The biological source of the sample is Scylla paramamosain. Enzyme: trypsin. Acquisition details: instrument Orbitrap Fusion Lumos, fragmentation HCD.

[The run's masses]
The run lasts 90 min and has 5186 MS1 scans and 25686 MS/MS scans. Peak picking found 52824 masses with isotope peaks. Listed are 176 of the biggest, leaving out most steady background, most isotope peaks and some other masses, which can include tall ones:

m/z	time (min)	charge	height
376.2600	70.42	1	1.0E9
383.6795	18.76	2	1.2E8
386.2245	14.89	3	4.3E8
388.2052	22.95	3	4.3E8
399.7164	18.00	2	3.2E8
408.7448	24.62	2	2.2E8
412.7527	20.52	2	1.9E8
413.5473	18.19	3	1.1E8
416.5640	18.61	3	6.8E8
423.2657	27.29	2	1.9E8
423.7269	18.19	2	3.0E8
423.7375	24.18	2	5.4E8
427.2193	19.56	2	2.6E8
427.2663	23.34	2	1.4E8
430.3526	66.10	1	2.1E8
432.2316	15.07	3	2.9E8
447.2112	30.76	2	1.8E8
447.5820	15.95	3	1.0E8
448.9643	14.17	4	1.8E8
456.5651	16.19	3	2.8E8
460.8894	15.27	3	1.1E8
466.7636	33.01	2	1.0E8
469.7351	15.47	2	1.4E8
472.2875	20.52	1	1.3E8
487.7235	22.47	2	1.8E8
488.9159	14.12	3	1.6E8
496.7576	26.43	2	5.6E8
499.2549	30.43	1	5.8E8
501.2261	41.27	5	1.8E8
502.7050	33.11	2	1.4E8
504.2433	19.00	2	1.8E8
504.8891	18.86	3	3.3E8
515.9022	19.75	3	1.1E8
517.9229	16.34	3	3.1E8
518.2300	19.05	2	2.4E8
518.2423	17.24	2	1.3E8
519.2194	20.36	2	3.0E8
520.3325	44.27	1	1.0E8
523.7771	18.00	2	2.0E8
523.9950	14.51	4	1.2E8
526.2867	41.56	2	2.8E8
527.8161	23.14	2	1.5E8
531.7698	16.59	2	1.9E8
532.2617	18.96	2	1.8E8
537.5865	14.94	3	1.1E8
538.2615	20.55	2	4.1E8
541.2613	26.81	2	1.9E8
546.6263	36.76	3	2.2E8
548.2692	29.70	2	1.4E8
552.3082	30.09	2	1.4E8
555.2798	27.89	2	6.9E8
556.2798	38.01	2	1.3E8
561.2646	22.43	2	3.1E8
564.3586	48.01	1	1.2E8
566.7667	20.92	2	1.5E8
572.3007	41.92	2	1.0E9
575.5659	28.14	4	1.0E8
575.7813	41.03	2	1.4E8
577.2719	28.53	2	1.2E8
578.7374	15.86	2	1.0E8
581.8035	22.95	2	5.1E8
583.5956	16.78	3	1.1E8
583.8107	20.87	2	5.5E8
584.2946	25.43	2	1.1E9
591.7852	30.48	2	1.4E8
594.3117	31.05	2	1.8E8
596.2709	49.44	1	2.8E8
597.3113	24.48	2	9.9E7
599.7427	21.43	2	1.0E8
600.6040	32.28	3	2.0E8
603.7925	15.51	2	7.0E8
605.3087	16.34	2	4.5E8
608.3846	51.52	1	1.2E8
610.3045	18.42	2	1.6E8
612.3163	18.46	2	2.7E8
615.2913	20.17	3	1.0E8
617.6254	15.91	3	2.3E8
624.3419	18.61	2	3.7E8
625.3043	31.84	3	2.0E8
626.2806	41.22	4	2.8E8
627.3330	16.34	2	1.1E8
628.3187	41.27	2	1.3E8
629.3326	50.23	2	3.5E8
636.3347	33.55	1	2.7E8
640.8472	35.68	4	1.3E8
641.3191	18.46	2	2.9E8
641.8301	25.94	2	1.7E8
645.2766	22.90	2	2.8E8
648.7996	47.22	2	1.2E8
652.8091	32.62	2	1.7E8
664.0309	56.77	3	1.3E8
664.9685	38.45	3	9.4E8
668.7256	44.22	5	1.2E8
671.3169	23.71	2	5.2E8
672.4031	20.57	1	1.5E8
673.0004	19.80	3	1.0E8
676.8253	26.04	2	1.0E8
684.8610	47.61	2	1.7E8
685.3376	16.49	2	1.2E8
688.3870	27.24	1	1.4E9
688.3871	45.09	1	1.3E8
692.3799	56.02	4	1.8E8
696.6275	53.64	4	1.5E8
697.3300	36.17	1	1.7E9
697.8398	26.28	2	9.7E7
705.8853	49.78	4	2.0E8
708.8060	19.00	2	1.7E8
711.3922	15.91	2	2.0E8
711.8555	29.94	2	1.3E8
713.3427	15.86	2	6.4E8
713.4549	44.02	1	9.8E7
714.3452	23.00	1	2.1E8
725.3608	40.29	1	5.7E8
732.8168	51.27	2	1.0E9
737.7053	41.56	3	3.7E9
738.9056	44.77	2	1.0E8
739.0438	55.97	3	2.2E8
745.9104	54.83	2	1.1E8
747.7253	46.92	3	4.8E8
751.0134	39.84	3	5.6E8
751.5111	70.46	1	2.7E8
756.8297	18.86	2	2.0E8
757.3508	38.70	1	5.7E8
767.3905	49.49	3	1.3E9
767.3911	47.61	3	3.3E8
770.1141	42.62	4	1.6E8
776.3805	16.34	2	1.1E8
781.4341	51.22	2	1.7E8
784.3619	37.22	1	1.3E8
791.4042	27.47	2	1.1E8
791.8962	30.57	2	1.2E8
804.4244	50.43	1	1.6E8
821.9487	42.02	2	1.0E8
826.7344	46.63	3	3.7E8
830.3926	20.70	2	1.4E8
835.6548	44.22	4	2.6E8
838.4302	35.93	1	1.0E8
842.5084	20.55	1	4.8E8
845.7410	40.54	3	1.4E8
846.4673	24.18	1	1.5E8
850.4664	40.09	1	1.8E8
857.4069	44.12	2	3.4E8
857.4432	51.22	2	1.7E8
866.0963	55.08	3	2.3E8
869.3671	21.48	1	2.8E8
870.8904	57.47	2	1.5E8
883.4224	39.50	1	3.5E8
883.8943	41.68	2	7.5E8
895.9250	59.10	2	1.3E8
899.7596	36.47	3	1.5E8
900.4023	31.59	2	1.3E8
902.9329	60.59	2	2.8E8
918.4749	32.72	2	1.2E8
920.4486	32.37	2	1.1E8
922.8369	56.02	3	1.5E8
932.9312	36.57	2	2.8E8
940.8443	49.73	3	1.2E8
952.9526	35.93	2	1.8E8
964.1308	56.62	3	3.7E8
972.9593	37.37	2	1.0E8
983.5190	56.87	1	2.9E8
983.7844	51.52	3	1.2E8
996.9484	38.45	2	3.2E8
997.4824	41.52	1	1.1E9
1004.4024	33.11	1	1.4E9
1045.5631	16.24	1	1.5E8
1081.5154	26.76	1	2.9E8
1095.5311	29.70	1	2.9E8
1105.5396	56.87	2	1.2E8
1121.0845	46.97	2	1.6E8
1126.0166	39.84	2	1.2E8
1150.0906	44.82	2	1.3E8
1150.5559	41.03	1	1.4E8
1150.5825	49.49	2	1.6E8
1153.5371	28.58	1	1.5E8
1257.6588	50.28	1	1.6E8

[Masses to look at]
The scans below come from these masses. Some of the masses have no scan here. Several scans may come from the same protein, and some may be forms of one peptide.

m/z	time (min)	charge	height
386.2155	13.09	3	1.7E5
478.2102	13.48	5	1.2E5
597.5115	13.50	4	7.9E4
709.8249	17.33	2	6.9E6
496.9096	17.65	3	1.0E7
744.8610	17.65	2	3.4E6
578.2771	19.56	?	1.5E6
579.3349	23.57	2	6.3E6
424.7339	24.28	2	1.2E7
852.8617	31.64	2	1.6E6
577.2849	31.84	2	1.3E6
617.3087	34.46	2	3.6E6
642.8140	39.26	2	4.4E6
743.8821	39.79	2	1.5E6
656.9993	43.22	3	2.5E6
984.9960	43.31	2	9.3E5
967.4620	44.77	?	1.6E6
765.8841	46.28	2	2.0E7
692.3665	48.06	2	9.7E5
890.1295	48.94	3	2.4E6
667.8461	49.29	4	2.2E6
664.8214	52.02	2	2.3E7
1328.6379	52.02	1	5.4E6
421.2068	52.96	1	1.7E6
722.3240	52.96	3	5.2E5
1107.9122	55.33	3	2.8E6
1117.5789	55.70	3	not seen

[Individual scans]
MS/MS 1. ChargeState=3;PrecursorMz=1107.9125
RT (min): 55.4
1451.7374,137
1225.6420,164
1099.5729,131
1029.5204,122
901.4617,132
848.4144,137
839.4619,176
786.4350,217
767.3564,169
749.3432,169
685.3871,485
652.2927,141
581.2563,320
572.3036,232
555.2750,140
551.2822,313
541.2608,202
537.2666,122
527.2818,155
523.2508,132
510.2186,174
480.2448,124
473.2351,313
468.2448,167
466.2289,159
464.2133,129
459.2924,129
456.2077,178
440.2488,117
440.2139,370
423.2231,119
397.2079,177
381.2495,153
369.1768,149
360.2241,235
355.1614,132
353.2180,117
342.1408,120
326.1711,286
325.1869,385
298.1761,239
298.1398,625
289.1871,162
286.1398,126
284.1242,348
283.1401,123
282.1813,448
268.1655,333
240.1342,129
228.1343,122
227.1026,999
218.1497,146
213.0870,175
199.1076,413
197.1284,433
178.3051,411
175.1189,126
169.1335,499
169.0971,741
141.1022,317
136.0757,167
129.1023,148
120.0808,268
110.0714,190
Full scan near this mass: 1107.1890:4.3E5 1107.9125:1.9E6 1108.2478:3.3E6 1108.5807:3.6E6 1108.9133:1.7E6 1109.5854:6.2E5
Fragment assignments: 218.15 is y2, 289.19 is y3, 360.22 is y4, 459.29 is y5, 685.39 is y7, 786.44 is y8, 901.46 is y9, 1029.52 is y10, 1225.64 is y12, 1451.74 is y14, 572.30 is b6, 839.46 is b9, 129.10 is y1-H2O, 169.10 is b2-H2O, 555.28 is b6-NH3, 240.13 is internal APA, 268.17 is internal PVA, 282.18 is internal PAL, 284.12 is internal APD, 298.14 is internal APE, 325.19 is internal NLP, 326.17 is internal EPV, 353.22 is internal APAL, 355.16 is internal APDA, 369.18 is internal APEA, 381.25 is internal LPVA, 397.21 is internal VAPE, 423.22 is internal PEPV, 440.21 is internal PVQD, 466.23 is internal PEAPA, 468.24 is internal PEVAA, 480.24 is internal PVAPD, 510.22 is internal PDAPE, 541.26 is internal PVQDT, 551.28 is internal PEPVQ, 581.26 is internal PDAPEA
Suggested sequence: VSGTNLPVAPDAPEAPALVAPEPVQDTPEVAAAK
Match probability: 90%
Source protein: Cuticle protein 6 (O3P69_007025, A0AAW0V197)

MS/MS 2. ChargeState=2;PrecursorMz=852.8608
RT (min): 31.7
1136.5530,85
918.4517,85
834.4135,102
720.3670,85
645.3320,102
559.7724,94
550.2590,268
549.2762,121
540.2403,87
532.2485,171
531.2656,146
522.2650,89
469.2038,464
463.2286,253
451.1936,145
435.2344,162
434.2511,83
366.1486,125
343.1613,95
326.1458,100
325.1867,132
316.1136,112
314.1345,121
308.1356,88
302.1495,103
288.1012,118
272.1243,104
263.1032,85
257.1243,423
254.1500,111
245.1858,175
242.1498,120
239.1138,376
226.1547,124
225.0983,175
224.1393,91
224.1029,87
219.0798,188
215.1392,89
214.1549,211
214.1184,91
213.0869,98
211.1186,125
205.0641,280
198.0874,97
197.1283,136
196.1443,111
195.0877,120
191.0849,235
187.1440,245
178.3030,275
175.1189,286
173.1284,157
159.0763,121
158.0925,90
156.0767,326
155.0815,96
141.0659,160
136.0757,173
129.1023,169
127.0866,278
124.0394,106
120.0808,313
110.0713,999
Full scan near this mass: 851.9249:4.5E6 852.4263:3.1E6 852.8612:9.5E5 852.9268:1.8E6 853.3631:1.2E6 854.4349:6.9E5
Fragment assignments: 156.08 is y1, 257.12 is y2, 469.20 is y4, 540.24 is y5, 219.08 is b2, 366.15 is b3, 239.11 is y2-H2O, 451.19 is y4-H2O, 155.08 is b2-CH4SO, 302.15 is b3-CH4SO, 191.08 is a2, 214.12 is internal AAA, 272.12 is internal EAA, 314.13 is internal PDT, 316.11 is internal DEA, 343.16 is internal EAAA, 110.07 is immonium H, 120.08 is immonium F
Suggested sequence: M[+15.9949]AFDEAAAAAEAAPDTH
Match probability: 90%
Source protein: a variant or close relative of Cuticle protein 6 (O3P69_007025, A0AAW0V197)

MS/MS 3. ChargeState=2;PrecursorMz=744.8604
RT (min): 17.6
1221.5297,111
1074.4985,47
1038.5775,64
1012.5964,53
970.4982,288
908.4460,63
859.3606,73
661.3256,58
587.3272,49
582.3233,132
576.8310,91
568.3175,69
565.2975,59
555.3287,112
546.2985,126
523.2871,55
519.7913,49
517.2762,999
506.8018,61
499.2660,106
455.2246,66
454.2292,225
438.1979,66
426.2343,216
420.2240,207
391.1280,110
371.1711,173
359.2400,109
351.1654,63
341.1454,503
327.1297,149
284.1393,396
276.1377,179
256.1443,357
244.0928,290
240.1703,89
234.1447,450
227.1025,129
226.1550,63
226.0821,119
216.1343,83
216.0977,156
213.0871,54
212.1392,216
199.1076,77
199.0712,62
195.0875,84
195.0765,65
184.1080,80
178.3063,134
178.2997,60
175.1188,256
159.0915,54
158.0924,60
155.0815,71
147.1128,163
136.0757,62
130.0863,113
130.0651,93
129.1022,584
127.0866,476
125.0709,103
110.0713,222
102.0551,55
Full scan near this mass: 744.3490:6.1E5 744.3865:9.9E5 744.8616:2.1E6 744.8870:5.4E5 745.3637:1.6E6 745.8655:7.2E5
Fragment assignments: 147.11 is y1, 234.14 is y2, 420.22 is y3, 517.28 is y4, 970.50 is y8, 244.09 is b2, 391.13 is b3, 859.36 is b7, 129.10 is y1-H2O, 130.09 is y1-NH3, 216.13 is y2-H2O, 499.27 is y4-H2O, 226.08 is b2-H2O, 327.13 is b3-CH4SO, 455.22 is b4-CH4SO, 908.45 is b8-CH4SO, 216.10 is a2, 341.15 is internal PEN, 371.17 is internal PWS, 454.23 is internal PENI, 102.06 is immonium E, 159.09 is immonium W
Suggested sequence: NEM[+15.9949]KPENIPWSK
Match probability: 99%
Source protein: Glyceraldehyde-3-phosphate dehydrogenase (O3P69_000981, A0AAW0USP9)

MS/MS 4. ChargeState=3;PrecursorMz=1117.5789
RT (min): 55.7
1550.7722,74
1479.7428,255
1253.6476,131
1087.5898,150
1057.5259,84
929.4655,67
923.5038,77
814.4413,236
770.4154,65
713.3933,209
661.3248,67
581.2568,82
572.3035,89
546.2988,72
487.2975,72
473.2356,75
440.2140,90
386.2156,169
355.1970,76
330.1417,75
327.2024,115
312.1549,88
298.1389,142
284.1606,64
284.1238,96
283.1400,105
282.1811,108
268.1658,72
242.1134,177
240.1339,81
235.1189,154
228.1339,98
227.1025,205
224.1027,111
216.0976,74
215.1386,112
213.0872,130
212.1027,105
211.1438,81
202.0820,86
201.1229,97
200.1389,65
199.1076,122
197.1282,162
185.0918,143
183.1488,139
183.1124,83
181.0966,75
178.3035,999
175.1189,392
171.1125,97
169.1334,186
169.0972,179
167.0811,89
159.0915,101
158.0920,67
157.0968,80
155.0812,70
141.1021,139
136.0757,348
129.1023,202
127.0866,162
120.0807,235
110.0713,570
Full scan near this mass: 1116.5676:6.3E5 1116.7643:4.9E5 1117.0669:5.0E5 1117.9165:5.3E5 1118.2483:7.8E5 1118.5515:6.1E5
Fragment assignments: 175.12 is y1, 487.30 is y5, 713.39 is y7, 814.44 is y8, 929.47 is y9, 1057.53 is y10, 1253.65 is y12, 1479.74 is y14, 1550.77 is y15, 572.30 is b6, 158.09 is y1-NH3, 169.10 is b2-H2O, 240.13 is internal APA, 268.17 is internal PVA, 282.18 is internal PAL, 284.12 is internal APD, 298.14 is internal APE, 440.21 is internal PVQD, 581.26 is internal PDAPEA
Suggested sequence: VSGTNLPVAPDAPEAPALVAPEPVQDTPEVAAAR selected as M+1
Match probability: 90%
Source protein: a variant or close relative of Cuticle protein 6 (O3P69_007025, A0AAW0V197)

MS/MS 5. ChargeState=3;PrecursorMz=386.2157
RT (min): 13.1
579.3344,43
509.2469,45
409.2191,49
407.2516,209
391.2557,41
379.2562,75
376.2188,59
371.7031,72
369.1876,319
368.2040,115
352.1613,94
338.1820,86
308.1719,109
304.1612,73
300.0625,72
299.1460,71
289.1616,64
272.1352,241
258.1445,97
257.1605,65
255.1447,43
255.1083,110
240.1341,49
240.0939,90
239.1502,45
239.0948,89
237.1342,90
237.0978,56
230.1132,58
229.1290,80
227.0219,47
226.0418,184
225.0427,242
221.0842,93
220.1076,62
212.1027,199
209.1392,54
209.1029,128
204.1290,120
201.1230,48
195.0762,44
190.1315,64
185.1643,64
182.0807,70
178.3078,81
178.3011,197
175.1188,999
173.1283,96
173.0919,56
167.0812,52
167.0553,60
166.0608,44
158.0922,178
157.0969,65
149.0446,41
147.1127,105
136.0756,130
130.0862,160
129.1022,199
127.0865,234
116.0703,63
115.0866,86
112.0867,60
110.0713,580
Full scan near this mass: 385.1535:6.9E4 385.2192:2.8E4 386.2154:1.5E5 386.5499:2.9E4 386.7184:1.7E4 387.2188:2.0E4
Fragment assignments: 147.11 is y1, 376.22 is y3, 129.10 is y1-H2O, 130.09 is y1-NH3, 257.16 is y2-H2O, 258.14 is y2-NH3, 110.07 is immonium H
Suggested sequence: TTVHAVTATQK
Match probability: 35%
Source protein: Glyceraldehyde-3-phosphate dehydrogenase (O3P69_000981, A0AAW0USP9), if the peptide is right

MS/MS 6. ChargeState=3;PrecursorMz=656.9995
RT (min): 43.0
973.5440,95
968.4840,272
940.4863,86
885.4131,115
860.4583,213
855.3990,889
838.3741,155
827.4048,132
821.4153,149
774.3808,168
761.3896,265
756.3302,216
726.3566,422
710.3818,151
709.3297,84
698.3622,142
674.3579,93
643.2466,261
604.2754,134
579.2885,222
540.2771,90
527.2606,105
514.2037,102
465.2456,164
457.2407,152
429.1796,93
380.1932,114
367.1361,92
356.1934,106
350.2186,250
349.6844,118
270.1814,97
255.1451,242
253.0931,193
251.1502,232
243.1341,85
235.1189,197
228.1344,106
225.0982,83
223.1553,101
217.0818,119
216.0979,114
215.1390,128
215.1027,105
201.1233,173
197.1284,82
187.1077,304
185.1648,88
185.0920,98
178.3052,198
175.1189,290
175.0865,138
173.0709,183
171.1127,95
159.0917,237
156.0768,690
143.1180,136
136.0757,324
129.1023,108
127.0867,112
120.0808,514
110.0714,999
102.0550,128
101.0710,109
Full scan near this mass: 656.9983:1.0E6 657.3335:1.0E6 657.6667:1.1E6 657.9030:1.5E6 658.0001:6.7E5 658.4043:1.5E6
Fragment assignments: 156.08 is y1, 255.15 is y2, 356.19 is y3, 457.24 is y4, 604.28 is y5, 774.38 is y7, 350.22 is b3, 465.25 is b4, 579.29 is b5, 726.36 is b6, 855.40 is b7, 968.48 is b8, 540.28 is y5-CH4SO, 710.38 is y7-CH4SO, 885.41 is y8-NH3, 709.33 is b6-NH3, 838.37 is b7-NH3, 674.36 is b12-H2O++, 185.16 is a2, 698.36 is a6, 827.40 is a7, 940.49 is a8, 143.12 is internal GL-CO, 171.11 is internal GL, 201.12 is internal TV, 215.14 is internal EI-CO, 223.16 is internal LH-CO, 225.10 is internal HD-CO, 228.13 is internal VQ, 243.13 is internal EI, 251.15 is internal LH, 253.09 is internal HD, 367.14 is internal HDN, 514.20 is internal HDNF, 101.07 is immonium Q, 102.06 is immonium E, 110.07 is immonium H, 120.08 is immonium F
Suggested sequence: VLHDNFEIVQGLM[+15.9949]TTVH
Match probability: 99%
Source protein: Glyceraldehyde-3-phosphate dehydrogenase (O3P69_000981, A0AAW0USP9)

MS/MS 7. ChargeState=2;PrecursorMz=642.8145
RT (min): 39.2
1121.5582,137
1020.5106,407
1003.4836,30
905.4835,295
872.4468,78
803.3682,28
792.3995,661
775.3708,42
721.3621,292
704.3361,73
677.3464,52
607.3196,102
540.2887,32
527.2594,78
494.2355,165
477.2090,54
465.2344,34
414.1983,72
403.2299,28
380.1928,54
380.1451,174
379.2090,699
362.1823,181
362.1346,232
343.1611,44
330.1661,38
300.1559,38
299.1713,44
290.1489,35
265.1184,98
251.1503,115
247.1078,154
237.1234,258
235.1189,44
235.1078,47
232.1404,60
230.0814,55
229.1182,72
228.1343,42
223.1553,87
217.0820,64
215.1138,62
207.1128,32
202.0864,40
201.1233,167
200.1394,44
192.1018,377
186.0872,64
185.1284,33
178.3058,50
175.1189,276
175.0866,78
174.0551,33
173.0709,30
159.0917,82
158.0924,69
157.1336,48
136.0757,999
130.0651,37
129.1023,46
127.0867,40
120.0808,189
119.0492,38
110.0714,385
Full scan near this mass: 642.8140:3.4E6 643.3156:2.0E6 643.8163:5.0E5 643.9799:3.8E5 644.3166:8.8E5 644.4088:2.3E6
Fragment assignments: 175.12 is y1, 232.14 is y2, 379.21 is y3, 494.24 is y4, 607.32 is y5, 721.36 is y6, 792.40 is y7, 905.48 is y8, 1020.51 is y9, 1121.56 is y10, 265.12 is b2, 380.15 is b3, 158.09 is y1-NH3, 215.11 is y2-NH3, 362.18 is y3-NH3, 477.21 is y4-NH3, 704.34 is y6-NH3, 775.37 is y7-NH3, 1003.48 is y9-NH3, 247.11 is b2-H2O, 362.13 is b3-H2O, 237.12 is a2, 157.13 is internal IA-CO, 185.13 is internal IA, 186.09 is internal AN, 200.14 is internal NI-CO, 201.12 is internal DI-CO, 217.08 is internal TD, 228.13 is internal NI, 229.12 is internal DI, 299.17 is internal IAN, 300.16 is internal DIA, 330.17 is internal TDI, 343.16 is internal NID, 414.20 is internal DIAN, 120.08 is immonium F, 136.08 is immonium Y
Suggested sequence: YTDIANIDFGR
Match probability: 99%
Source protein: Uricase (O3P69_010338, A0AAW0TS19)

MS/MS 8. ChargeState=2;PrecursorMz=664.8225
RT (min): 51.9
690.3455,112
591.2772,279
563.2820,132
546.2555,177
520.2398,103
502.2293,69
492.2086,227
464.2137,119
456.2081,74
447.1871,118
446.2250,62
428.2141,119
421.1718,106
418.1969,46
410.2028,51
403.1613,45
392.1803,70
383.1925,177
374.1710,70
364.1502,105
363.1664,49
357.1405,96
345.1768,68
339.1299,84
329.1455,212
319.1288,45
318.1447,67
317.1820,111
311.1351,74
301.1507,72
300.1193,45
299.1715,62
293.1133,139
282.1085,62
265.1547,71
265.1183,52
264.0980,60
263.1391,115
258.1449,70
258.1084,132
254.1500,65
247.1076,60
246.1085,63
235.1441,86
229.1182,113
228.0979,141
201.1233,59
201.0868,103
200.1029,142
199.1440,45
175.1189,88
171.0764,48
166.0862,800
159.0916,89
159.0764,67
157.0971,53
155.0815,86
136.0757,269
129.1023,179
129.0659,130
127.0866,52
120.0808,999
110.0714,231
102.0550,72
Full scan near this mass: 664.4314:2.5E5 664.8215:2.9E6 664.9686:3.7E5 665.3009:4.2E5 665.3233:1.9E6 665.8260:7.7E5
Fragment assignments: 166.09 is y1, 265.15 is y2, 129.07 is b2, 200.10 is b3, 329.15 is b4, 492.21 is b5, 591.28 is b6, 690.35 is b7, 311.14 is b4-H2O, 301.15 is a4, 464.21 is a5, 563.28 is a6, 129.10 is internal GV-CO, 157.10 is internal GV, 159.08 is internal TG, 199.14 is internal VV, 201.09 is internal AE, 201.12 is internal VE-CO, 228.10 is internal STG-H2O, 229.12 is internal VE, 235.14 is internal YV-CO, 246.11 is internal STG, 258.11 is internal GAE, 258.14 is internal TGV, 263.14 is internal YV, 265.12 is internal EY-CO, 293.11 is internal EY, 345.18 is internal STGV, 364.15 is internal AEY, 374.17 is internal EYV-H2O, 392.18 is internal EYV, 421.17 is internal GAEY, 102.06 is immonium E, 120.08 is immonium F, 136.08 is immonium Y
Suggested sequence: AGAEYVVESTGVF
Match probability: 99%
Source protein: Glyceraldehyde-3-phosphate dehydrogenase (O3P69_000981, A0AAW0USP9)

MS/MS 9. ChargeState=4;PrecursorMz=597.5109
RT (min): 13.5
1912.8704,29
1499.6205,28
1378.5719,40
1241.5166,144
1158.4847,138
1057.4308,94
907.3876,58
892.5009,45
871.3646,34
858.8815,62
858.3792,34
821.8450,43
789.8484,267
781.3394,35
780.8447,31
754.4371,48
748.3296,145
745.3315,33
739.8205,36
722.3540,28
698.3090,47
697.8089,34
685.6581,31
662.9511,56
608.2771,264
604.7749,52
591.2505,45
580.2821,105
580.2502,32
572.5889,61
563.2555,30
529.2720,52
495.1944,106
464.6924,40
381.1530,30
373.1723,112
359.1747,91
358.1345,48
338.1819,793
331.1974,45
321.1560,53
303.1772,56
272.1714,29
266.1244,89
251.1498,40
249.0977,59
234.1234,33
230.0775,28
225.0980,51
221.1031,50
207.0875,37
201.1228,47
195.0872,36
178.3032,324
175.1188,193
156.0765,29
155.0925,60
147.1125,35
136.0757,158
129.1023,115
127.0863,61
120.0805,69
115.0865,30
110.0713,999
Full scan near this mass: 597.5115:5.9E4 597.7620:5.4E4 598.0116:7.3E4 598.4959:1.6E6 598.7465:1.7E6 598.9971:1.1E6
Fragment assignments: 175.12 is y1, 338.18 is y2, 604.77 is y9++, 697.81 is y11++, 748.33 is y12++, 821.85 is y13++, 266.12 is b2, 381.15 is b3, 495.19 is b4, 608.28 is b5, 745.33 is b6, 373.17 is b6++, 321.16 is y2-NH3, 907.39 is y7-NH3, 739.82 is y12-NH3++, 789.85 is y13-CH4SO++, 249.10 is b2-NH3, 591.25 is b5-NH3, 580.28 is a5, 195.09 is internal HG, 230.08 is internal DN, 251.15 is internal LH, 358.13 is internal QDN, 110.07 is immonium H, 120.08 is immonium F, 136.08 is immonium Y, 698.31 is y11++ iso1
Suggested sequence: HQDNLHM[+15.9949]TGEFHGREEDYR
Match probability: 99%
Source protein: Titin-like (O3P69_009309, A0AAW0TA07)

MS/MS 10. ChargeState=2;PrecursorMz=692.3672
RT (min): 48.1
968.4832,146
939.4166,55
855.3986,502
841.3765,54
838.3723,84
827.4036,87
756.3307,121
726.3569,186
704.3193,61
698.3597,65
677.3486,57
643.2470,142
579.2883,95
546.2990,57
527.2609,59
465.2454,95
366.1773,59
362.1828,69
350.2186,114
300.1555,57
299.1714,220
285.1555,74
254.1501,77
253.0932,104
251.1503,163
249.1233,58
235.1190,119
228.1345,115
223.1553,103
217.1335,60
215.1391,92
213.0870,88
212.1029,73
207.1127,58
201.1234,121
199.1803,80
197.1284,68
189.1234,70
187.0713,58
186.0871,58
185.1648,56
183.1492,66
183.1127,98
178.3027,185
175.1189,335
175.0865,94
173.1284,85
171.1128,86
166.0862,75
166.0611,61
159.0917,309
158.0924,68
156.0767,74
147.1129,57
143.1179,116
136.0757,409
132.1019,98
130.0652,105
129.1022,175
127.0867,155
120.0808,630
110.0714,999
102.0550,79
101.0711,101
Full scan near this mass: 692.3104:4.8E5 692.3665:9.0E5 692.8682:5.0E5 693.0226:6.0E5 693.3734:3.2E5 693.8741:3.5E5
Compared with scan 6, the neutral mass is about 585.26 Da lighter. Shared peaks include that scan's b3, b4, b5, b6, b7 and b8. Moved by the same mass: scan 6's y7 to 189.12 (y2 here).
Fragment assignments: 132.10 is y1, 189.12 is y2, 350.22 is b3, 465.25 is b4, 579.29 is b5, 726.36 is b6, 855.40 is b7, 968.48 is b8, 171.11 is y2-H2O, 299.17 is y3-H2O, 300.16 is y3-NH3, 838.37 is b7-NH3, 185.16 is a2, 698.36 is a6, 827.40 is a7, 285.16 is internal VQG, 366.18 is internal LHD, 101.07 is immonium Q, 102.06 is immonium E, 110.07 is immonium H, 120.08 is immonium F
Suggested sequence: VLHDNFEIVQGL
Match probability: 99%
Source protein: Glyceraldehyde-3-phosphate dehydrogenase (O3P69_000981, A0AAW0USP9)

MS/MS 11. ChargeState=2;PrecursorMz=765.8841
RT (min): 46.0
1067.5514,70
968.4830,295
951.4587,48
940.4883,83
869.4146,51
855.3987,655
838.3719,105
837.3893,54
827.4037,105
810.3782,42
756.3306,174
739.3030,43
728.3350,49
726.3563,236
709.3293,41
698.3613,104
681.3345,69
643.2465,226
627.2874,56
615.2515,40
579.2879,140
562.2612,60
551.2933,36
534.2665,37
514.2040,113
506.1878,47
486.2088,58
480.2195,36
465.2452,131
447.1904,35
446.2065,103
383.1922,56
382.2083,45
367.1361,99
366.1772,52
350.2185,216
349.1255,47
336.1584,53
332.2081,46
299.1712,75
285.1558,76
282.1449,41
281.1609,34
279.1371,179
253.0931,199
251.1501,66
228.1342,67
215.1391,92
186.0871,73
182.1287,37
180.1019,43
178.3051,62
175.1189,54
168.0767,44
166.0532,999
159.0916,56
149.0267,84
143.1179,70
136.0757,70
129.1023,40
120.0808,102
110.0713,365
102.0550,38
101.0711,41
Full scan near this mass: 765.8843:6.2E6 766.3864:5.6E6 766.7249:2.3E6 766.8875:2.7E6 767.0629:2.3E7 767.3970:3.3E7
Compared with scan 6, this peptide measures about 438.22 Da lighter. Recurring here: that scan's b3, b4, b5, b6, b7 and b8. Shifted by that mass: that scan's y5 to 166.05 (y1 here), y7 to 336.16 (y3 here).
Fragment assignments: 166.05 is y1, 279.14 is y2, 336.16 is y3, 350.22 is b3, 465.25 is b4, 579.29 is b5, 726.36 is b6, 855.40 is b7, 968.48 is b8, 1067.55 is b9, 215.14 is y2-CH4SO, 446.21 is y4-H2O, 447.19 is y4-NH3, 332.21 is b3-H2O, 562.26 is b5-NH3, 709.33 is b6-NH3, 837.39 is b7-H2O, 838.37 is b7-NH3, 951.46 is b8-NH3, 551.29 is a5, 698.36 is a6, 827.40 is a7, 940.49 is a8, 186.09 is internal QG, 228.13 is internal VQ, 251.15 is internal LH, 253.09 is internal HD, 285.16 is internal VQG, 299.17 is internal QGL, 366.18 is internal LHD, 367.14 is internal HDN, 480.22 is internal LHDN, 506.19 is internal DNFE, 514.20 is internal HDNF, 101.07 is immonium Q, 102.06 is immonium E, 110.07 is immonium H, 120.08 is immonium F
Suggested sequence: VLHDNFEIVQGLM[+15.9949]
Match probability: 99%
Source protein: Glyceraldehyde-3-phosphate dehydrogenase (O3P69_000981, A0AAW0USP9)

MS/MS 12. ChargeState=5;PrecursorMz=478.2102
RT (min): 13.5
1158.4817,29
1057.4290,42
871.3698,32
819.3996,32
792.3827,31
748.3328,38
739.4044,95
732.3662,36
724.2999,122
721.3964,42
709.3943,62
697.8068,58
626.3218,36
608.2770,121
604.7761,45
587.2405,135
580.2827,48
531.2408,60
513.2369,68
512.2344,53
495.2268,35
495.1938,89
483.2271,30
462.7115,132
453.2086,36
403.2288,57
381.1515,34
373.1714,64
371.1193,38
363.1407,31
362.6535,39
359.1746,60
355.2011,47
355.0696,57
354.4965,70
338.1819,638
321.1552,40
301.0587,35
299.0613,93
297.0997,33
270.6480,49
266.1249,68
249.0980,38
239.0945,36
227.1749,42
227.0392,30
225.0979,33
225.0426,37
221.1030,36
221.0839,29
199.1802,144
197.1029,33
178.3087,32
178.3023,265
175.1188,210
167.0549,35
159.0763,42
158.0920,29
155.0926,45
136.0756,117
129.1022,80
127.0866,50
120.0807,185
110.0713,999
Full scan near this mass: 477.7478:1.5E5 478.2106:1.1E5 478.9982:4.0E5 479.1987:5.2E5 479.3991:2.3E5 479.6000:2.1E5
Same neutral mass as scan 9, at another charge and at about the same time. The peaks in common include scan 9's b4, b5, b6++, y1, y2, y9++, y11++ and y12++.
Fragment assignments: 175.12 is y1, 338.18 is y2, 453.21 is y3, 462.71 is y7++, 531.24 is y8++, 354.50 is y8+++, 604.78 is y9++, 697.81 is y11++, 748.33 is y12++, 266.12 is b2, 381.15 is b3, 495.19 is b4, 608.28 is b5, 373.17 is b6++, 158.09 is y1-NH3, 321.16 is y2-NH3, 249.10 is b2-NH3, 363.14 is b3-H2O, 239.09 is b4-H2O++, 580.28 is a5, 159.08 is internal TG, 110.07 is immonium H, 120.08 is immonium F, 136.08 is immonium Y
Suggested sequence: HQDNLHM[+15.9949]TGEFHGREEDYR
Match probability: 99%
Source protein: Titin-like (O3P69_009309, A0AAW0TA07)

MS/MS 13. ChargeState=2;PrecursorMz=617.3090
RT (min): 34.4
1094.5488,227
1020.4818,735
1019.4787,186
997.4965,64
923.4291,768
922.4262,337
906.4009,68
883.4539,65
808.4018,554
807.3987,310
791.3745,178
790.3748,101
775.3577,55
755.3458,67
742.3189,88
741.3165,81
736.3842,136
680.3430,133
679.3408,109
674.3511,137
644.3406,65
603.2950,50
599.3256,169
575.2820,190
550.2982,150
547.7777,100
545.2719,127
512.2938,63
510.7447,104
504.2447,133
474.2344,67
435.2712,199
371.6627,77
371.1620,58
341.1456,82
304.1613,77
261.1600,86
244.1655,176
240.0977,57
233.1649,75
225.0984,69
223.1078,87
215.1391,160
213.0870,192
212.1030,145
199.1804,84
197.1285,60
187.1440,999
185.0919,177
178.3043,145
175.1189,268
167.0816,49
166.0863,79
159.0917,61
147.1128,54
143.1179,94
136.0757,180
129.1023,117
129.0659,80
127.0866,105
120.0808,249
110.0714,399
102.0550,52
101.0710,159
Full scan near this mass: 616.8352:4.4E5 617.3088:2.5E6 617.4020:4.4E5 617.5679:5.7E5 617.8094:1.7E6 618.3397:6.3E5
Fragment assignments: 166.09 is y1, 435.27 is y3, 550.30 is y4, 679.34 is y5, 807.40 is y6, 922.43 is y7, 1019.48 is y8, 215.14 is b2, 261.16 is y2-H2O, 790.37 is y6-NH3, 197.13 is b2-H2O, 187.14 is a2, 341.15 is internal PDQ, 741.32 is internal PDQEDR, 101.07 is immonium Q, 102.06 is immonium E, 120.08 is immonium F
Suggested sequence: TLPDQEDRIF
Match probability: 99%
Source protein: Uricase (O3P69_010338, A0AAW0TS19)

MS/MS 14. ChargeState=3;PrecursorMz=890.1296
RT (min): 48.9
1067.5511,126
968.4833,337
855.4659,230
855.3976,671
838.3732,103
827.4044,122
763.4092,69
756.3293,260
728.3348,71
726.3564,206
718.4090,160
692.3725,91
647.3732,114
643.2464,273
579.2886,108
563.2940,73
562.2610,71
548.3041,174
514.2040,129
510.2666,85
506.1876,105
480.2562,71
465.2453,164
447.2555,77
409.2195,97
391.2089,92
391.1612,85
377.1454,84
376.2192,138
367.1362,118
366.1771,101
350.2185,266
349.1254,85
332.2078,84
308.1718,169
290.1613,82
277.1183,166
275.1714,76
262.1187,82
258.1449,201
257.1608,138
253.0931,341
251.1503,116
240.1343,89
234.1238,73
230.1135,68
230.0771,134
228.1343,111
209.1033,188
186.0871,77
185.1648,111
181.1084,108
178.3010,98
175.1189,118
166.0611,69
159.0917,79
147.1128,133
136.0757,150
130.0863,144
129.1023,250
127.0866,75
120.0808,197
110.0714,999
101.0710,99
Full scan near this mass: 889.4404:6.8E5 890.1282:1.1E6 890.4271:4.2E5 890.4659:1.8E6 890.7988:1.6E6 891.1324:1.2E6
Relative to scan 6, this peptide measures about 699.39 Da heavier. Shared peaks include scan 6's b3, b4, b5, b6, b7 and b8. Shifted by that mass: scan 6's y1 to 855.47 (y8 here).
Fragment assignments: 147.11 is y1, 275.17 is y2, 376.22 is y3, 447.26 is y4, 548.30 is y5, 647.37 is y6, 718.41 is y7, 855.47 is y8, 350.22 is b3, 465.25 is b4, 579.29 is b5, 726.36 is b6, 855.40 is b7, 968.48 is b8, 1067.55 is b9, 129.10 is y1-H2O, 130.09 is y1-NH3, 257.16 is y2-H2O, 258.14 is y2-NH3, 332.21 is b3-H2O, 562.26 is b5-NH3, 838.37 is b7-NH3, 185.16 is a2, 827.40 is a7, 181.11 is internal HA-CO, 186.09 is internal QG, 209.10 is internal HA, 228.13 is internal VQ, 230.08 is internal DN, 230.11 is internal TQ, 234.12 is internal NF-CO, 251.15 is internal LH, 253.09 is internal HD, 262.12 is internal NF, 277.12 is internal FE, 308.17 is internal VHA, 366.18 is internal LHD, 367.14 is internal HDN, 377.15 is internal DNF, 391.16 is internal NFE, 409.22 is internal TVHA, 506.19 is internal DNFE, 514.20 is internal HDNF, 101.07 is immonium Q, 110.07 is immonium H, 120.08 is immonium F
Suggested sequence: VLHDNFEIVQGLM[+15.9949]TTVHAVTATQK
Match probability: 99%
Source protein: Glyceraldehyde-3-phosphate dehydrogenase (O3P69_000981, A0AAW0USP9)

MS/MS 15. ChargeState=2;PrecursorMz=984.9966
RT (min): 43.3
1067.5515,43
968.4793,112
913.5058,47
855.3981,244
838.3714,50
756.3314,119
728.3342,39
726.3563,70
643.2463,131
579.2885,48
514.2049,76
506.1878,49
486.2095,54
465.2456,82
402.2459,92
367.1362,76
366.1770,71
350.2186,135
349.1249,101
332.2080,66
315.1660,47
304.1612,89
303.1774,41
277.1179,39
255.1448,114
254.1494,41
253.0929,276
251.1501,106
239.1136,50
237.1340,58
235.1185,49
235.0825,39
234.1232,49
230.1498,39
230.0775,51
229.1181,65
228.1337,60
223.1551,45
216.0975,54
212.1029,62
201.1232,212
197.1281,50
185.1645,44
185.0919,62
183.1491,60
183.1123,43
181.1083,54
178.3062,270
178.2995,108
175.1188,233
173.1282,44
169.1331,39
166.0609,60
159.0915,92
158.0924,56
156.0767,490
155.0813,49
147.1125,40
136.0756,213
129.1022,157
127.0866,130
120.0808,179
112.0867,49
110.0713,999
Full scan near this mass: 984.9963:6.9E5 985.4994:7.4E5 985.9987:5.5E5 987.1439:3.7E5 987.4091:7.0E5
The same neutral mass as scan 6, in a different charge state and at about the same time. The peaks in common include scan 6's b3, b4, b5, b6, b7, b8, y1 and y2.
Fragment assignments: 156.08 is y1, 255.14 is y2, 350.22 is b3, 465.25 is b4, 579.29 is b5, 726.36 is b6, 855.40 is b7, 968.48 is b8, 1067.55 is b9, 237.13 is y2-H2O, 332.21 is b3-H2O, 838.37 is b7-NH3, 185.16 is a2, 366.18 is internal LHD, 367.14 is internal HDN, 506.19 is internal DNFE, 514.20 is internal HDNF, 110.07 is immonium H, 120.08 is immonium F
Suggested sequence: VLHDNFEIVQGLM[+15.9949]TTVH
Match probability: 99%
Source protein: Glyceraldehyde-3-phosphate dehydrogenase (O3P69_000981, A0AAW0USP9)

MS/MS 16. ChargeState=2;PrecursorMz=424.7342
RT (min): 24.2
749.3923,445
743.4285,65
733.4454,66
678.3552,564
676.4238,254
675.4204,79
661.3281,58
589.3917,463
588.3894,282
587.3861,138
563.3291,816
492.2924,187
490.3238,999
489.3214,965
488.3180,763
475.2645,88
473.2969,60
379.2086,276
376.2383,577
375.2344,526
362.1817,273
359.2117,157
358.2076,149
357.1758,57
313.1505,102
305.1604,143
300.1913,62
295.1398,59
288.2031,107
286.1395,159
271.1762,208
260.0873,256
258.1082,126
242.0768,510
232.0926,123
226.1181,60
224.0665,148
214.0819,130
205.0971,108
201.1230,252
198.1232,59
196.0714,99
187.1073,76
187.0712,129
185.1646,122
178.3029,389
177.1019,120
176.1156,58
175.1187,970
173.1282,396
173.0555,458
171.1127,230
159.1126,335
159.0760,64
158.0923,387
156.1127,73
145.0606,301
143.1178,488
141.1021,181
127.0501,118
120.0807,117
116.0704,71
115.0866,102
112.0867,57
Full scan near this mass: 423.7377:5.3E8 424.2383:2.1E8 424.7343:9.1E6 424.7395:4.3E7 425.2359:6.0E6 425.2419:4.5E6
Fragment assignments: 175.12 is y1, 379.21 is y3, 492.29 is y4, 563.33 is y5, 678.36 is y6, 749.39 is y7, 171.11 is b2, 286.14 is b3, 357.18 is b4, 158.09 is y1-NH3, 305.16 is y2-NH3, 362.18 is y3-NH3, 475.26 is y4-NH3, 661.33 is y6-NH3, 143.12 is a2, 258.11 is internal ADA, 112.09 is immonium R-NH3, 120.08 is immonium F
Suggested sequence: VADALGFR
Match probability: 99%
Source protein: Cuticle protein 6 (O3P69_007025, A0AAW0V197)

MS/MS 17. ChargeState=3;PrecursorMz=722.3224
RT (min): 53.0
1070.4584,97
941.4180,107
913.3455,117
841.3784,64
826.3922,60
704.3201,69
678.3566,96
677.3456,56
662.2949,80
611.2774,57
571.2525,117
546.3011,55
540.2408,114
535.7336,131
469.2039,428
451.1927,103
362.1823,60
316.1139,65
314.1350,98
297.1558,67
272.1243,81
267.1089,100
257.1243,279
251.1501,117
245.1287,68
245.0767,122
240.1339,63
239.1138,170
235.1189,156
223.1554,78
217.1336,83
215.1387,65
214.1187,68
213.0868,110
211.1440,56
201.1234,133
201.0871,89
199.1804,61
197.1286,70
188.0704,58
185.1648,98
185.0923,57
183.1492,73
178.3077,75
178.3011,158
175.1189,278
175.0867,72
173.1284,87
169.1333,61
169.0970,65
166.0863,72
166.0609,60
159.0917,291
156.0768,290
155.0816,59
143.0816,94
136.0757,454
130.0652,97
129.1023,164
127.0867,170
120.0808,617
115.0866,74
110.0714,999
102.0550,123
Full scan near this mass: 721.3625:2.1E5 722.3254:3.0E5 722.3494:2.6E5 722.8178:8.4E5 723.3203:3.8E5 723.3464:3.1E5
Relative to scan 2, the neutral mass is about 460.24 Da heavier. Recurring here: that scan's y1, y2, y4 and y5. Shifted by that mass: scan 2's b3 to 826.39 (b7 here).
Fragment assignments: 156.08 is y1, 257.12 is y2, 469.20 is y4, 540.24 is y5, 611.28 is y6, 143.08 is b2, 826.39 is b7, 941.42 is b8, 1070.46 is b9, 535.73 is b9++, 571.25 is b10++, 239.11 is y2-H2O, 451.19 is y4-H2O, 662.29 is b6-NH3, 704.32 is b14-H2O++, 115.09 is a2, 169.10 is internal AP, 185.09 is internal PD-CO, 201.09 is internal EA, 213.09 is internal PD, 214.12 is internal AAA, 240.13 is internal AAP, 245.08 is internal DE, 272.12 is internal EAA, 314.14 is internal PDT, 316.11 is internal DEA, 102.06 is immonium E, 110.07 is immonium H, 120.08 is immonium F
Suggested sequence: AAFK[+43.0058]M[+15.9949]AFDEAAAAAEAAPDTH
Match probability: 55%
Not ruled out: [+43.0058]-AAFKM[+15.9949]AFDEAAAAAEAAPDTH (confidence 20%)
Source protein: a variant or close relative of Cuticle protein 6 (O3P69_007025, A0AAW0V197), if the peptide is right

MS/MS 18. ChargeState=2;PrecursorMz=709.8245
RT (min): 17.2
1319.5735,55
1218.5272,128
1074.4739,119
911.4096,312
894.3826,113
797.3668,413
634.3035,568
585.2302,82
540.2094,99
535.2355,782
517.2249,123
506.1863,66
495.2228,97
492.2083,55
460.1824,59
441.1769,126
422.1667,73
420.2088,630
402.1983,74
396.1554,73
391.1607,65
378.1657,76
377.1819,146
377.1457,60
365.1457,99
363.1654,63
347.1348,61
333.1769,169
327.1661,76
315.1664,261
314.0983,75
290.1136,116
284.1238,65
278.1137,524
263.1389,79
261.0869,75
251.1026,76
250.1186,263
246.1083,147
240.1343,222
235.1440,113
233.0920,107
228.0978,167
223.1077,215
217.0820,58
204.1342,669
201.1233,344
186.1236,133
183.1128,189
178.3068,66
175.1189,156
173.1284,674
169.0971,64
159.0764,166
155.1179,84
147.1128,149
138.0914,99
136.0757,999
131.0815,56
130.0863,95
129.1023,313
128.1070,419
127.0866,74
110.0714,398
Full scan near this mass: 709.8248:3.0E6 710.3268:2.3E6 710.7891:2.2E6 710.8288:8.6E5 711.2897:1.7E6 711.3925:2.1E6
Fragment assignments: 147.11 is y1, 204.13 is y2, 333.18 is y3, 420.21 is y4, 535.24 is y5, 634.30 is y6, 797.37 is y7, 911.41 is y8, 1074.47 is y9, 1218.53 is y11, 1319.57 is y12, 201.12 is b2, 129.10 is y1-H2O, 130.09 is y1-NH3, 186.12 is y2-H2O, 315.17 is y3-H2O, 402.20 is y4-H2O, 517.22 is y5-H2O, 894.38 is y8-NH3, 183.11 is b2-H2O, 240.13 is b3-H2O, 327.17 is b4-H2O, 173.13 is a2, 131.08 is internal TG-CO, 159.08 is internal TG, 217.08 is internal SE, 223.11 is internal SY-CO, 228.10 is internal TGS-H2O, 233.09 is internal SY-H2O, 235.14 is internal YV-CO, 246.11 is internal TGS, 250.12 is internal YN-CO, 251.10 is internal SY, 263.14 is internal YV, 278.11 is internal YN, 347.13 is internal SYN-H2O, 365.15 is internal SYN, 377.18 is internal NYV, 378.17 is internal YVD, 422.17 is internal GSYN, 441.18 is internal YNY, 492.21 is internal NYVD, 136.08 is immonium Y
Suggested sequence: VTGSYNYVDSEGK
Match probability: 99%
Source protein: Cuticle protein 6 (O3P69_007025, A0AAW0V197)

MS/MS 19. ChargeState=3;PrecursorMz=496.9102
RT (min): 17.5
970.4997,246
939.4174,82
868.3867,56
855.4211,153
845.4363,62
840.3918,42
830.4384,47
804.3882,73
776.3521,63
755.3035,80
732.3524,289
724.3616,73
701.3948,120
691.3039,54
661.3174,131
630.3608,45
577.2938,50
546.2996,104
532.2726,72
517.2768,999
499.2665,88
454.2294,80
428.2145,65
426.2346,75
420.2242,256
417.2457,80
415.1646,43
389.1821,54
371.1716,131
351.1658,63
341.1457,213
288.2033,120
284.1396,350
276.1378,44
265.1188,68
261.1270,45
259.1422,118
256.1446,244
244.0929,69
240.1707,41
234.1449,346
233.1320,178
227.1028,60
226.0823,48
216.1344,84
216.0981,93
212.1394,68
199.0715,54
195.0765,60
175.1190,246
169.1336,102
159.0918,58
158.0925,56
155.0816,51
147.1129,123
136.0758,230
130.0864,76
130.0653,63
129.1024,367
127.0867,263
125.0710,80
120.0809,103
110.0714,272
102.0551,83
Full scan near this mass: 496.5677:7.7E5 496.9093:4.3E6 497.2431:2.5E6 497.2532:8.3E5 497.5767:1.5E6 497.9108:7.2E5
Same neutral mass as scan 3, in a different charge state and at about the same time. The peaks in common include scan 3's b2, y1, y2, y3, y4 and y8.
Fragment assignments: 147.11 is y1, 234.14 is y2, 420.22 is y3, 517.28 is y4, 259.14 is y4++, 630.36 is y5, 970.50 is y8, 244.09 is b2, 129.10 is y1-H2O, 130.09 is y1-NH3, 216.13 is y2-H2O, 499.27 is y4-H2O, 226.08 is b2-H2O, 216.10 is a2, 341.15 is internal PEN, 371.17 is internal PWS, 454.23 is internal PENI, 102.06 is immonium E, 159.09 is immonium W
Suggested sequence: NEM[+15.9949]KPENIPWSK
Match probability: 99%
Source protein: Glyceraldehyde-3-phosphate dehydrogenase (O3P69_000981, A0AAW0USP9)

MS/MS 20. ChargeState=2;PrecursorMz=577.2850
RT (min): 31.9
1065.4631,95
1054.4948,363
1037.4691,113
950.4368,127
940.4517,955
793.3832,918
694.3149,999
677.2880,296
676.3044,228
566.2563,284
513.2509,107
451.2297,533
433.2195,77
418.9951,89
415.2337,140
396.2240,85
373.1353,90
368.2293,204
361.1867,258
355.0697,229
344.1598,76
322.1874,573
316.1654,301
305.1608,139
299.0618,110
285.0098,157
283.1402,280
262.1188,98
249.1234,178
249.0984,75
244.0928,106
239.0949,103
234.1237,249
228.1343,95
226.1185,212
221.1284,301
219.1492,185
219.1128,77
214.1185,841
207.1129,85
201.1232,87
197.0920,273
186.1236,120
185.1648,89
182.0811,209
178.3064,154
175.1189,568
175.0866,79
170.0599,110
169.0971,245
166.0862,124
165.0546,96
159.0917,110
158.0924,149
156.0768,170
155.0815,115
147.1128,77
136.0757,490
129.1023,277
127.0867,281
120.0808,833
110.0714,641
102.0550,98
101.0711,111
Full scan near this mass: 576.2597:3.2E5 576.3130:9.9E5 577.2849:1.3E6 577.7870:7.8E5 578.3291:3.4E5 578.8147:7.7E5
Fragment assignments: 175.12 is y1, 322.19 is y2, 451.23 is y3, 566.26 is y4, 694.31 is y5, 793.38 is y6, 940.45 is y7, 1054.49 is y8, 214.12 is b2, 361.19 is b3, 158.09 is y1-NH3, 305.16 is y2-NH3, 433.22 is y3-H2O, 676.30 is y5-H2O, 677.29 is y5-NH3, 1037.47 is y8-NH3, 197.09 is b2-NH3, 344.16 is b3-NH3, 186.12 is a2, 228.13 is internal VQ, 234.12 is internal NF-CO, 244.09 is internal QD, 262.12 is internal NF, 373.14 is internal QDE, 101.07 is immonium Q, 102.06 is immonium E, 120.08 is immonium F
Suggested sequence: VNFVQDEFR
Match probability: 99%
Source protein: Uricase (O3P69_010338, A0AAW0TS19)

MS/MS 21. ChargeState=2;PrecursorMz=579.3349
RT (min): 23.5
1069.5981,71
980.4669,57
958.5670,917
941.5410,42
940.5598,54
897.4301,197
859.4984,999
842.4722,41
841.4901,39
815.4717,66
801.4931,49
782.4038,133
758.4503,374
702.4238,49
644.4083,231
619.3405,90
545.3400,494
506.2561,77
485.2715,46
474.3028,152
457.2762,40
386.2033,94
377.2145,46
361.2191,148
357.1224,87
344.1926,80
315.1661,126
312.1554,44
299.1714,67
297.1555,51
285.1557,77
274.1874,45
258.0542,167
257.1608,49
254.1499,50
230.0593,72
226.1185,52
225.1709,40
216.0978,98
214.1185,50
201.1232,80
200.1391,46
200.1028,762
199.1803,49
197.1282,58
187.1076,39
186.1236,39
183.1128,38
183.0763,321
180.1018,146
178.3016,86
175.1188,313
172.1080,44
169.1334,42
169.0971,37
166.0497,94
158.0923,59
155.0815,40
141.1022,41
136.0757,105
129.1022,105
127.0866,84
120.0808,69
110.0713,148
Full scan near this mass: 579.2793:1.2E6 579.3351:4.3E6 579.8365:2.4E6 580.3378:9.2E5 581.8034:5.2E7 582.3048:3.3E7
Fragment assignments: 175.12 is y1, 274.19 is y2, 361.22 is y3, 474.30 is y4, 545.34 is y5, 644.41 is y6, 758.45 is y7, 859.50 is y8, 958.57 is y9, 200.10 is b2, 299.17 is b3, 158.09 is y1-NH3, 257.16 is y2-NH3, 344.19 is y3-NH3, 457.28 is y4-NH3, 841.49 is y8-H2O, 842.47 is y8-NH3, 940.56 is y9-H2O, 941.54 is y9-NH3, 1069.60 is y10-NH3, 183.08 is b2-NH3, 172.11 is a2, 169.10 is internal SV-H2O, 183.11 is internal VT-H2O, 186.12 is internal NV-CO, 187.11 is internal SV, 201.12 is internal VT, 214.12 is internal NV, 216.10 is internal TN, 285.16 is internal NVA, 297.16 is internal VTN-H2O, 315.17 is internal VTN, 386.20 is internal TNVA
Suggested sequence: AQVTNVAISVR
Match probability: 99%
Source protein: Uricase (O3P69_010338, A0AAW0TS19)

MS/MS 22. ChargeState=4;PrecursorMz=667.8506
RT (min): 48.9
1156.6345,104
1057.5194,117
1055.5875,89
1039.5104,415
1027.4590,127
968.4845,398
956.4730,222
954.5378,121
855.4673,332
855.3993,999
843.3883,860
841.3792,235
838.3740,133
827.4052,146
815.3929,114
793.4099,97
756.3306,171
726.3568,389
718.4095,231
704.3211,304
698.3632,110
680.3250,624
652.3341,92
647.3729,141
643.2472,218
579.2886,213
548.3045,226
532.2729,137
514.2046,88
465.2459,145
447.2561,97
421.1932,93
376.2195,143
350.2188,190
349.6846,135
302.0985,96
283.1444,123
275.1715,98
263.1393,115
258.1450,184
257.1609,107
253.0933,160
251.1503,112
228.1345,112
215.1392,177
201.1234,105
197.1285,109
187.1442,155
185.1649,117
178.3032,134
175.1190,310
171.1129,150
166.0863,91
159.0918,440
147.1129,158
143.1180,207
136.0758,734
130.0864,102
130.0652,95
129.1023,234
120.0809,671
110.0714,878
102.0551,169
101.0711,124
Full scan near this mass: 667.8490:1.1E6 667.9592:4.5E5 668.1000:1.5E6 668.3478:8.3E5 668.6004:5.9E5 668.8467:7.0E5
Same neutral mass as scan 14, in a different charge state and at about the same time. Recurring here: scan 14's y1, y2, y3, y4, y5, y6, y7 and y8.
Fragment assignments: 147.11 is y1, 275.17 is y2, 376.22 is y3, 447.26 is y4, 548.30 is y5, 647.37 is y6, 718.41 is y7, 855.47 is y8, 954.54 is y9, 1055.59 is y10, 1156.63 is y11, 652.33 is y12++, 350.22 is b3, 465.25 is b4, 579.29 is b5, 726.36 is b6, 855.40 is b7, 968.48 is b8, 129.10 is y1-H2O, 130.09 is y1-NH3, 257.16 is y2-H2O, 258.15 is y2-NH3, 838.37 is b7-NH3, 185.16 is a2, 698.36 is a6, 827.41 is a7, 143.12 is internal GL-CO, 171.11 is internal GL, 201.12 is internal TV, 228.13 is internal VQ, 251.15 is internal LH, 253.09 is internal HD, 514.20 is internal HDNF, 101.07 is immonium Q, 102.06 is immonium E, 110.07 is immonium H, 120.08 is immonium F
Suggested sequence: VLHDNFEIVQGLM[+15.9949]TTVHAVTATQK
Match probability: 99%
Source protein: Glyceraldehyde-3-phosphate dehydrogenase (O3P69_000981, A0AAW0USP9)

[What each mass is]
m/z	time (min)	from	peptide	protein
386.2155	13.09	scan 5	TTVHAVTATQK (only a guess)	Glyceraldehyde-3-phosphate dehydrogenase (A0AAW0USP9), if the peptide is right
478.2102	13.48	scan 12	HQDNLHM[+15.9949]TGEFHGREEDYR	Titin-like (A0AAW0TA07)
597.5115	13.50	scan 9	HQDNLHM[+15.9949]TGEFHGREEDYR	Titin-like (A0AAW0TA07)
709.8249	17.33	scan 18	VTGSYNYVDSEGK	Cuticle protein 6 (A0AAW0V197)
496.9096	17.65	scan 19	NEM[+15.9949]KPENIPWSK	Glyceraldehyde-3-phosphate dehydrogenase (A0AAW0USP9)
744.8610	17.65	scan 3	NEM[+15.9949]KPENIPWSK	Glyceraldehyde-3-phosphate dehydrogenase (A0AAW0USP9)
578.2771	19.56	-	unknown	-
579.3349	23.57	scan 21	AQVTNVAISVR	Uricase (A0AAW0TS19)
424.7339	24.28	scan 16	VADALGFR	Cuticle protein 6 (A0AAW0V197)
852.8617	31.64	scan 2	M[+15.9949]AFDEAAAAAEAAPDTH	a variant or close relative of Cuticle protein 6 (A0AAW0V197)
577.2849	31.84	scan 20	VNFVQDEFR	Uricase (A0AAW0TS19)
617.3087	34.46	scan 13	TLPDQEDRIF	Uricase (A0AAW0TS19)
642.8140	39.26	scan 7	YTDIANIDFGR	Uricase (A0AAW0TS19)
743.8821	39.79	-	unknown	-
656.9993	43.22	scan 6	VLHDNFEIVQGLM[+15.9949]TTVH	Glyceraldehyde-3-phosphate dehydrogenase (A0AAW0USP9)
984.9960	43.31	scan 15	VLHDNFEIVQGLM[+15.9949]TTVH	Glyceraldehyde-3-phosphate dehydrogenase (A0AAW0USP9)
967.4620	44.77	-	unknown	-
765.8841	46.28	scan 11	VLHDNFEIVQGLM[+15.9949]	Glyceraldehyde-3-phosphate dehydrogenase (A0AAW0USP9)
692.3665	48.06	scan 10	VLHDNFEIVQGL	Glyceraldehyde-3-phosphate dehydrogenase (A0AAW0USP9)
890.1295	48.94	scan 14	VLHDNFEIVQGLM[+15.9949]TTVHAVTATQK	Glyceraldehyde-3-phosphate dehydrogenase (A0AAW0USP9)
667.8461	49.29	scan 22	VLHDNFEIVQGLM[+15.9949]TTVHAVTATQK	Glyceraldehyde-3-phosphate dehydrogenase (A0AAW0USP9)
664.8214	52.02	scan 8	AGAEYVVESTGVF	Glyceraldehyde-3-phosphate dehydrogenase (A0AAW0USP9)
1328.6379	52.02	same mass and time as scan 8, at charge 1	AGAEYVVESTGVF	Glyceraldehyde-3-phosphate dehydrogenase (A0AAW0USP9)
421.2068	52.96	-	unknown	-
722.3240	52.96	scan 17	AAFK[+43.0058]M[+15.9949]AFDEAAAAAEAAPDTH (uncertain)	a variant or close relative of Cuticle protein 6 (A0AAW0V197), if the peptide is right
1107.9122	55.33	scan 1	VSGTNLPVAPDAPEAPALVAPEPVQDTPEVAAAK	Cuticle protein 6 (A0AAW0V197)
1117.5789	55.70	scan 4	VSGTNLPVAPDAPEAPALVAPEPVQDTPEVAAAR selected as M+1	a variant or close relative of Cuticle protein 6 (A0AAW0V197)

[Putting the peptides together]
- Scans 1, 2, 4, 16 and 18: 5 peptides of Cuticle protein 6 (O3P69_007025, A0AAW0V197) or of its close relatives. Scan 17 may belong here too.
- Scans 3, 6, 8, 10, 11, 14, 15, 19 and 22: 6 peptides of Glyceraldehyde-3-phosphate dehydrogenase (O3P69_000981, A0AAW0USP9). These scans cover residues 75-99 and 160-183 of its 334 residues. Scan 5 may belong here too.
- Scans 7, 13, 20 and 21: 4 peptides of Uricase (O3P69_010338, A0AAW0TS19). These scans cover residues 194-204, 246-264 and 274-284 of its 385 residues.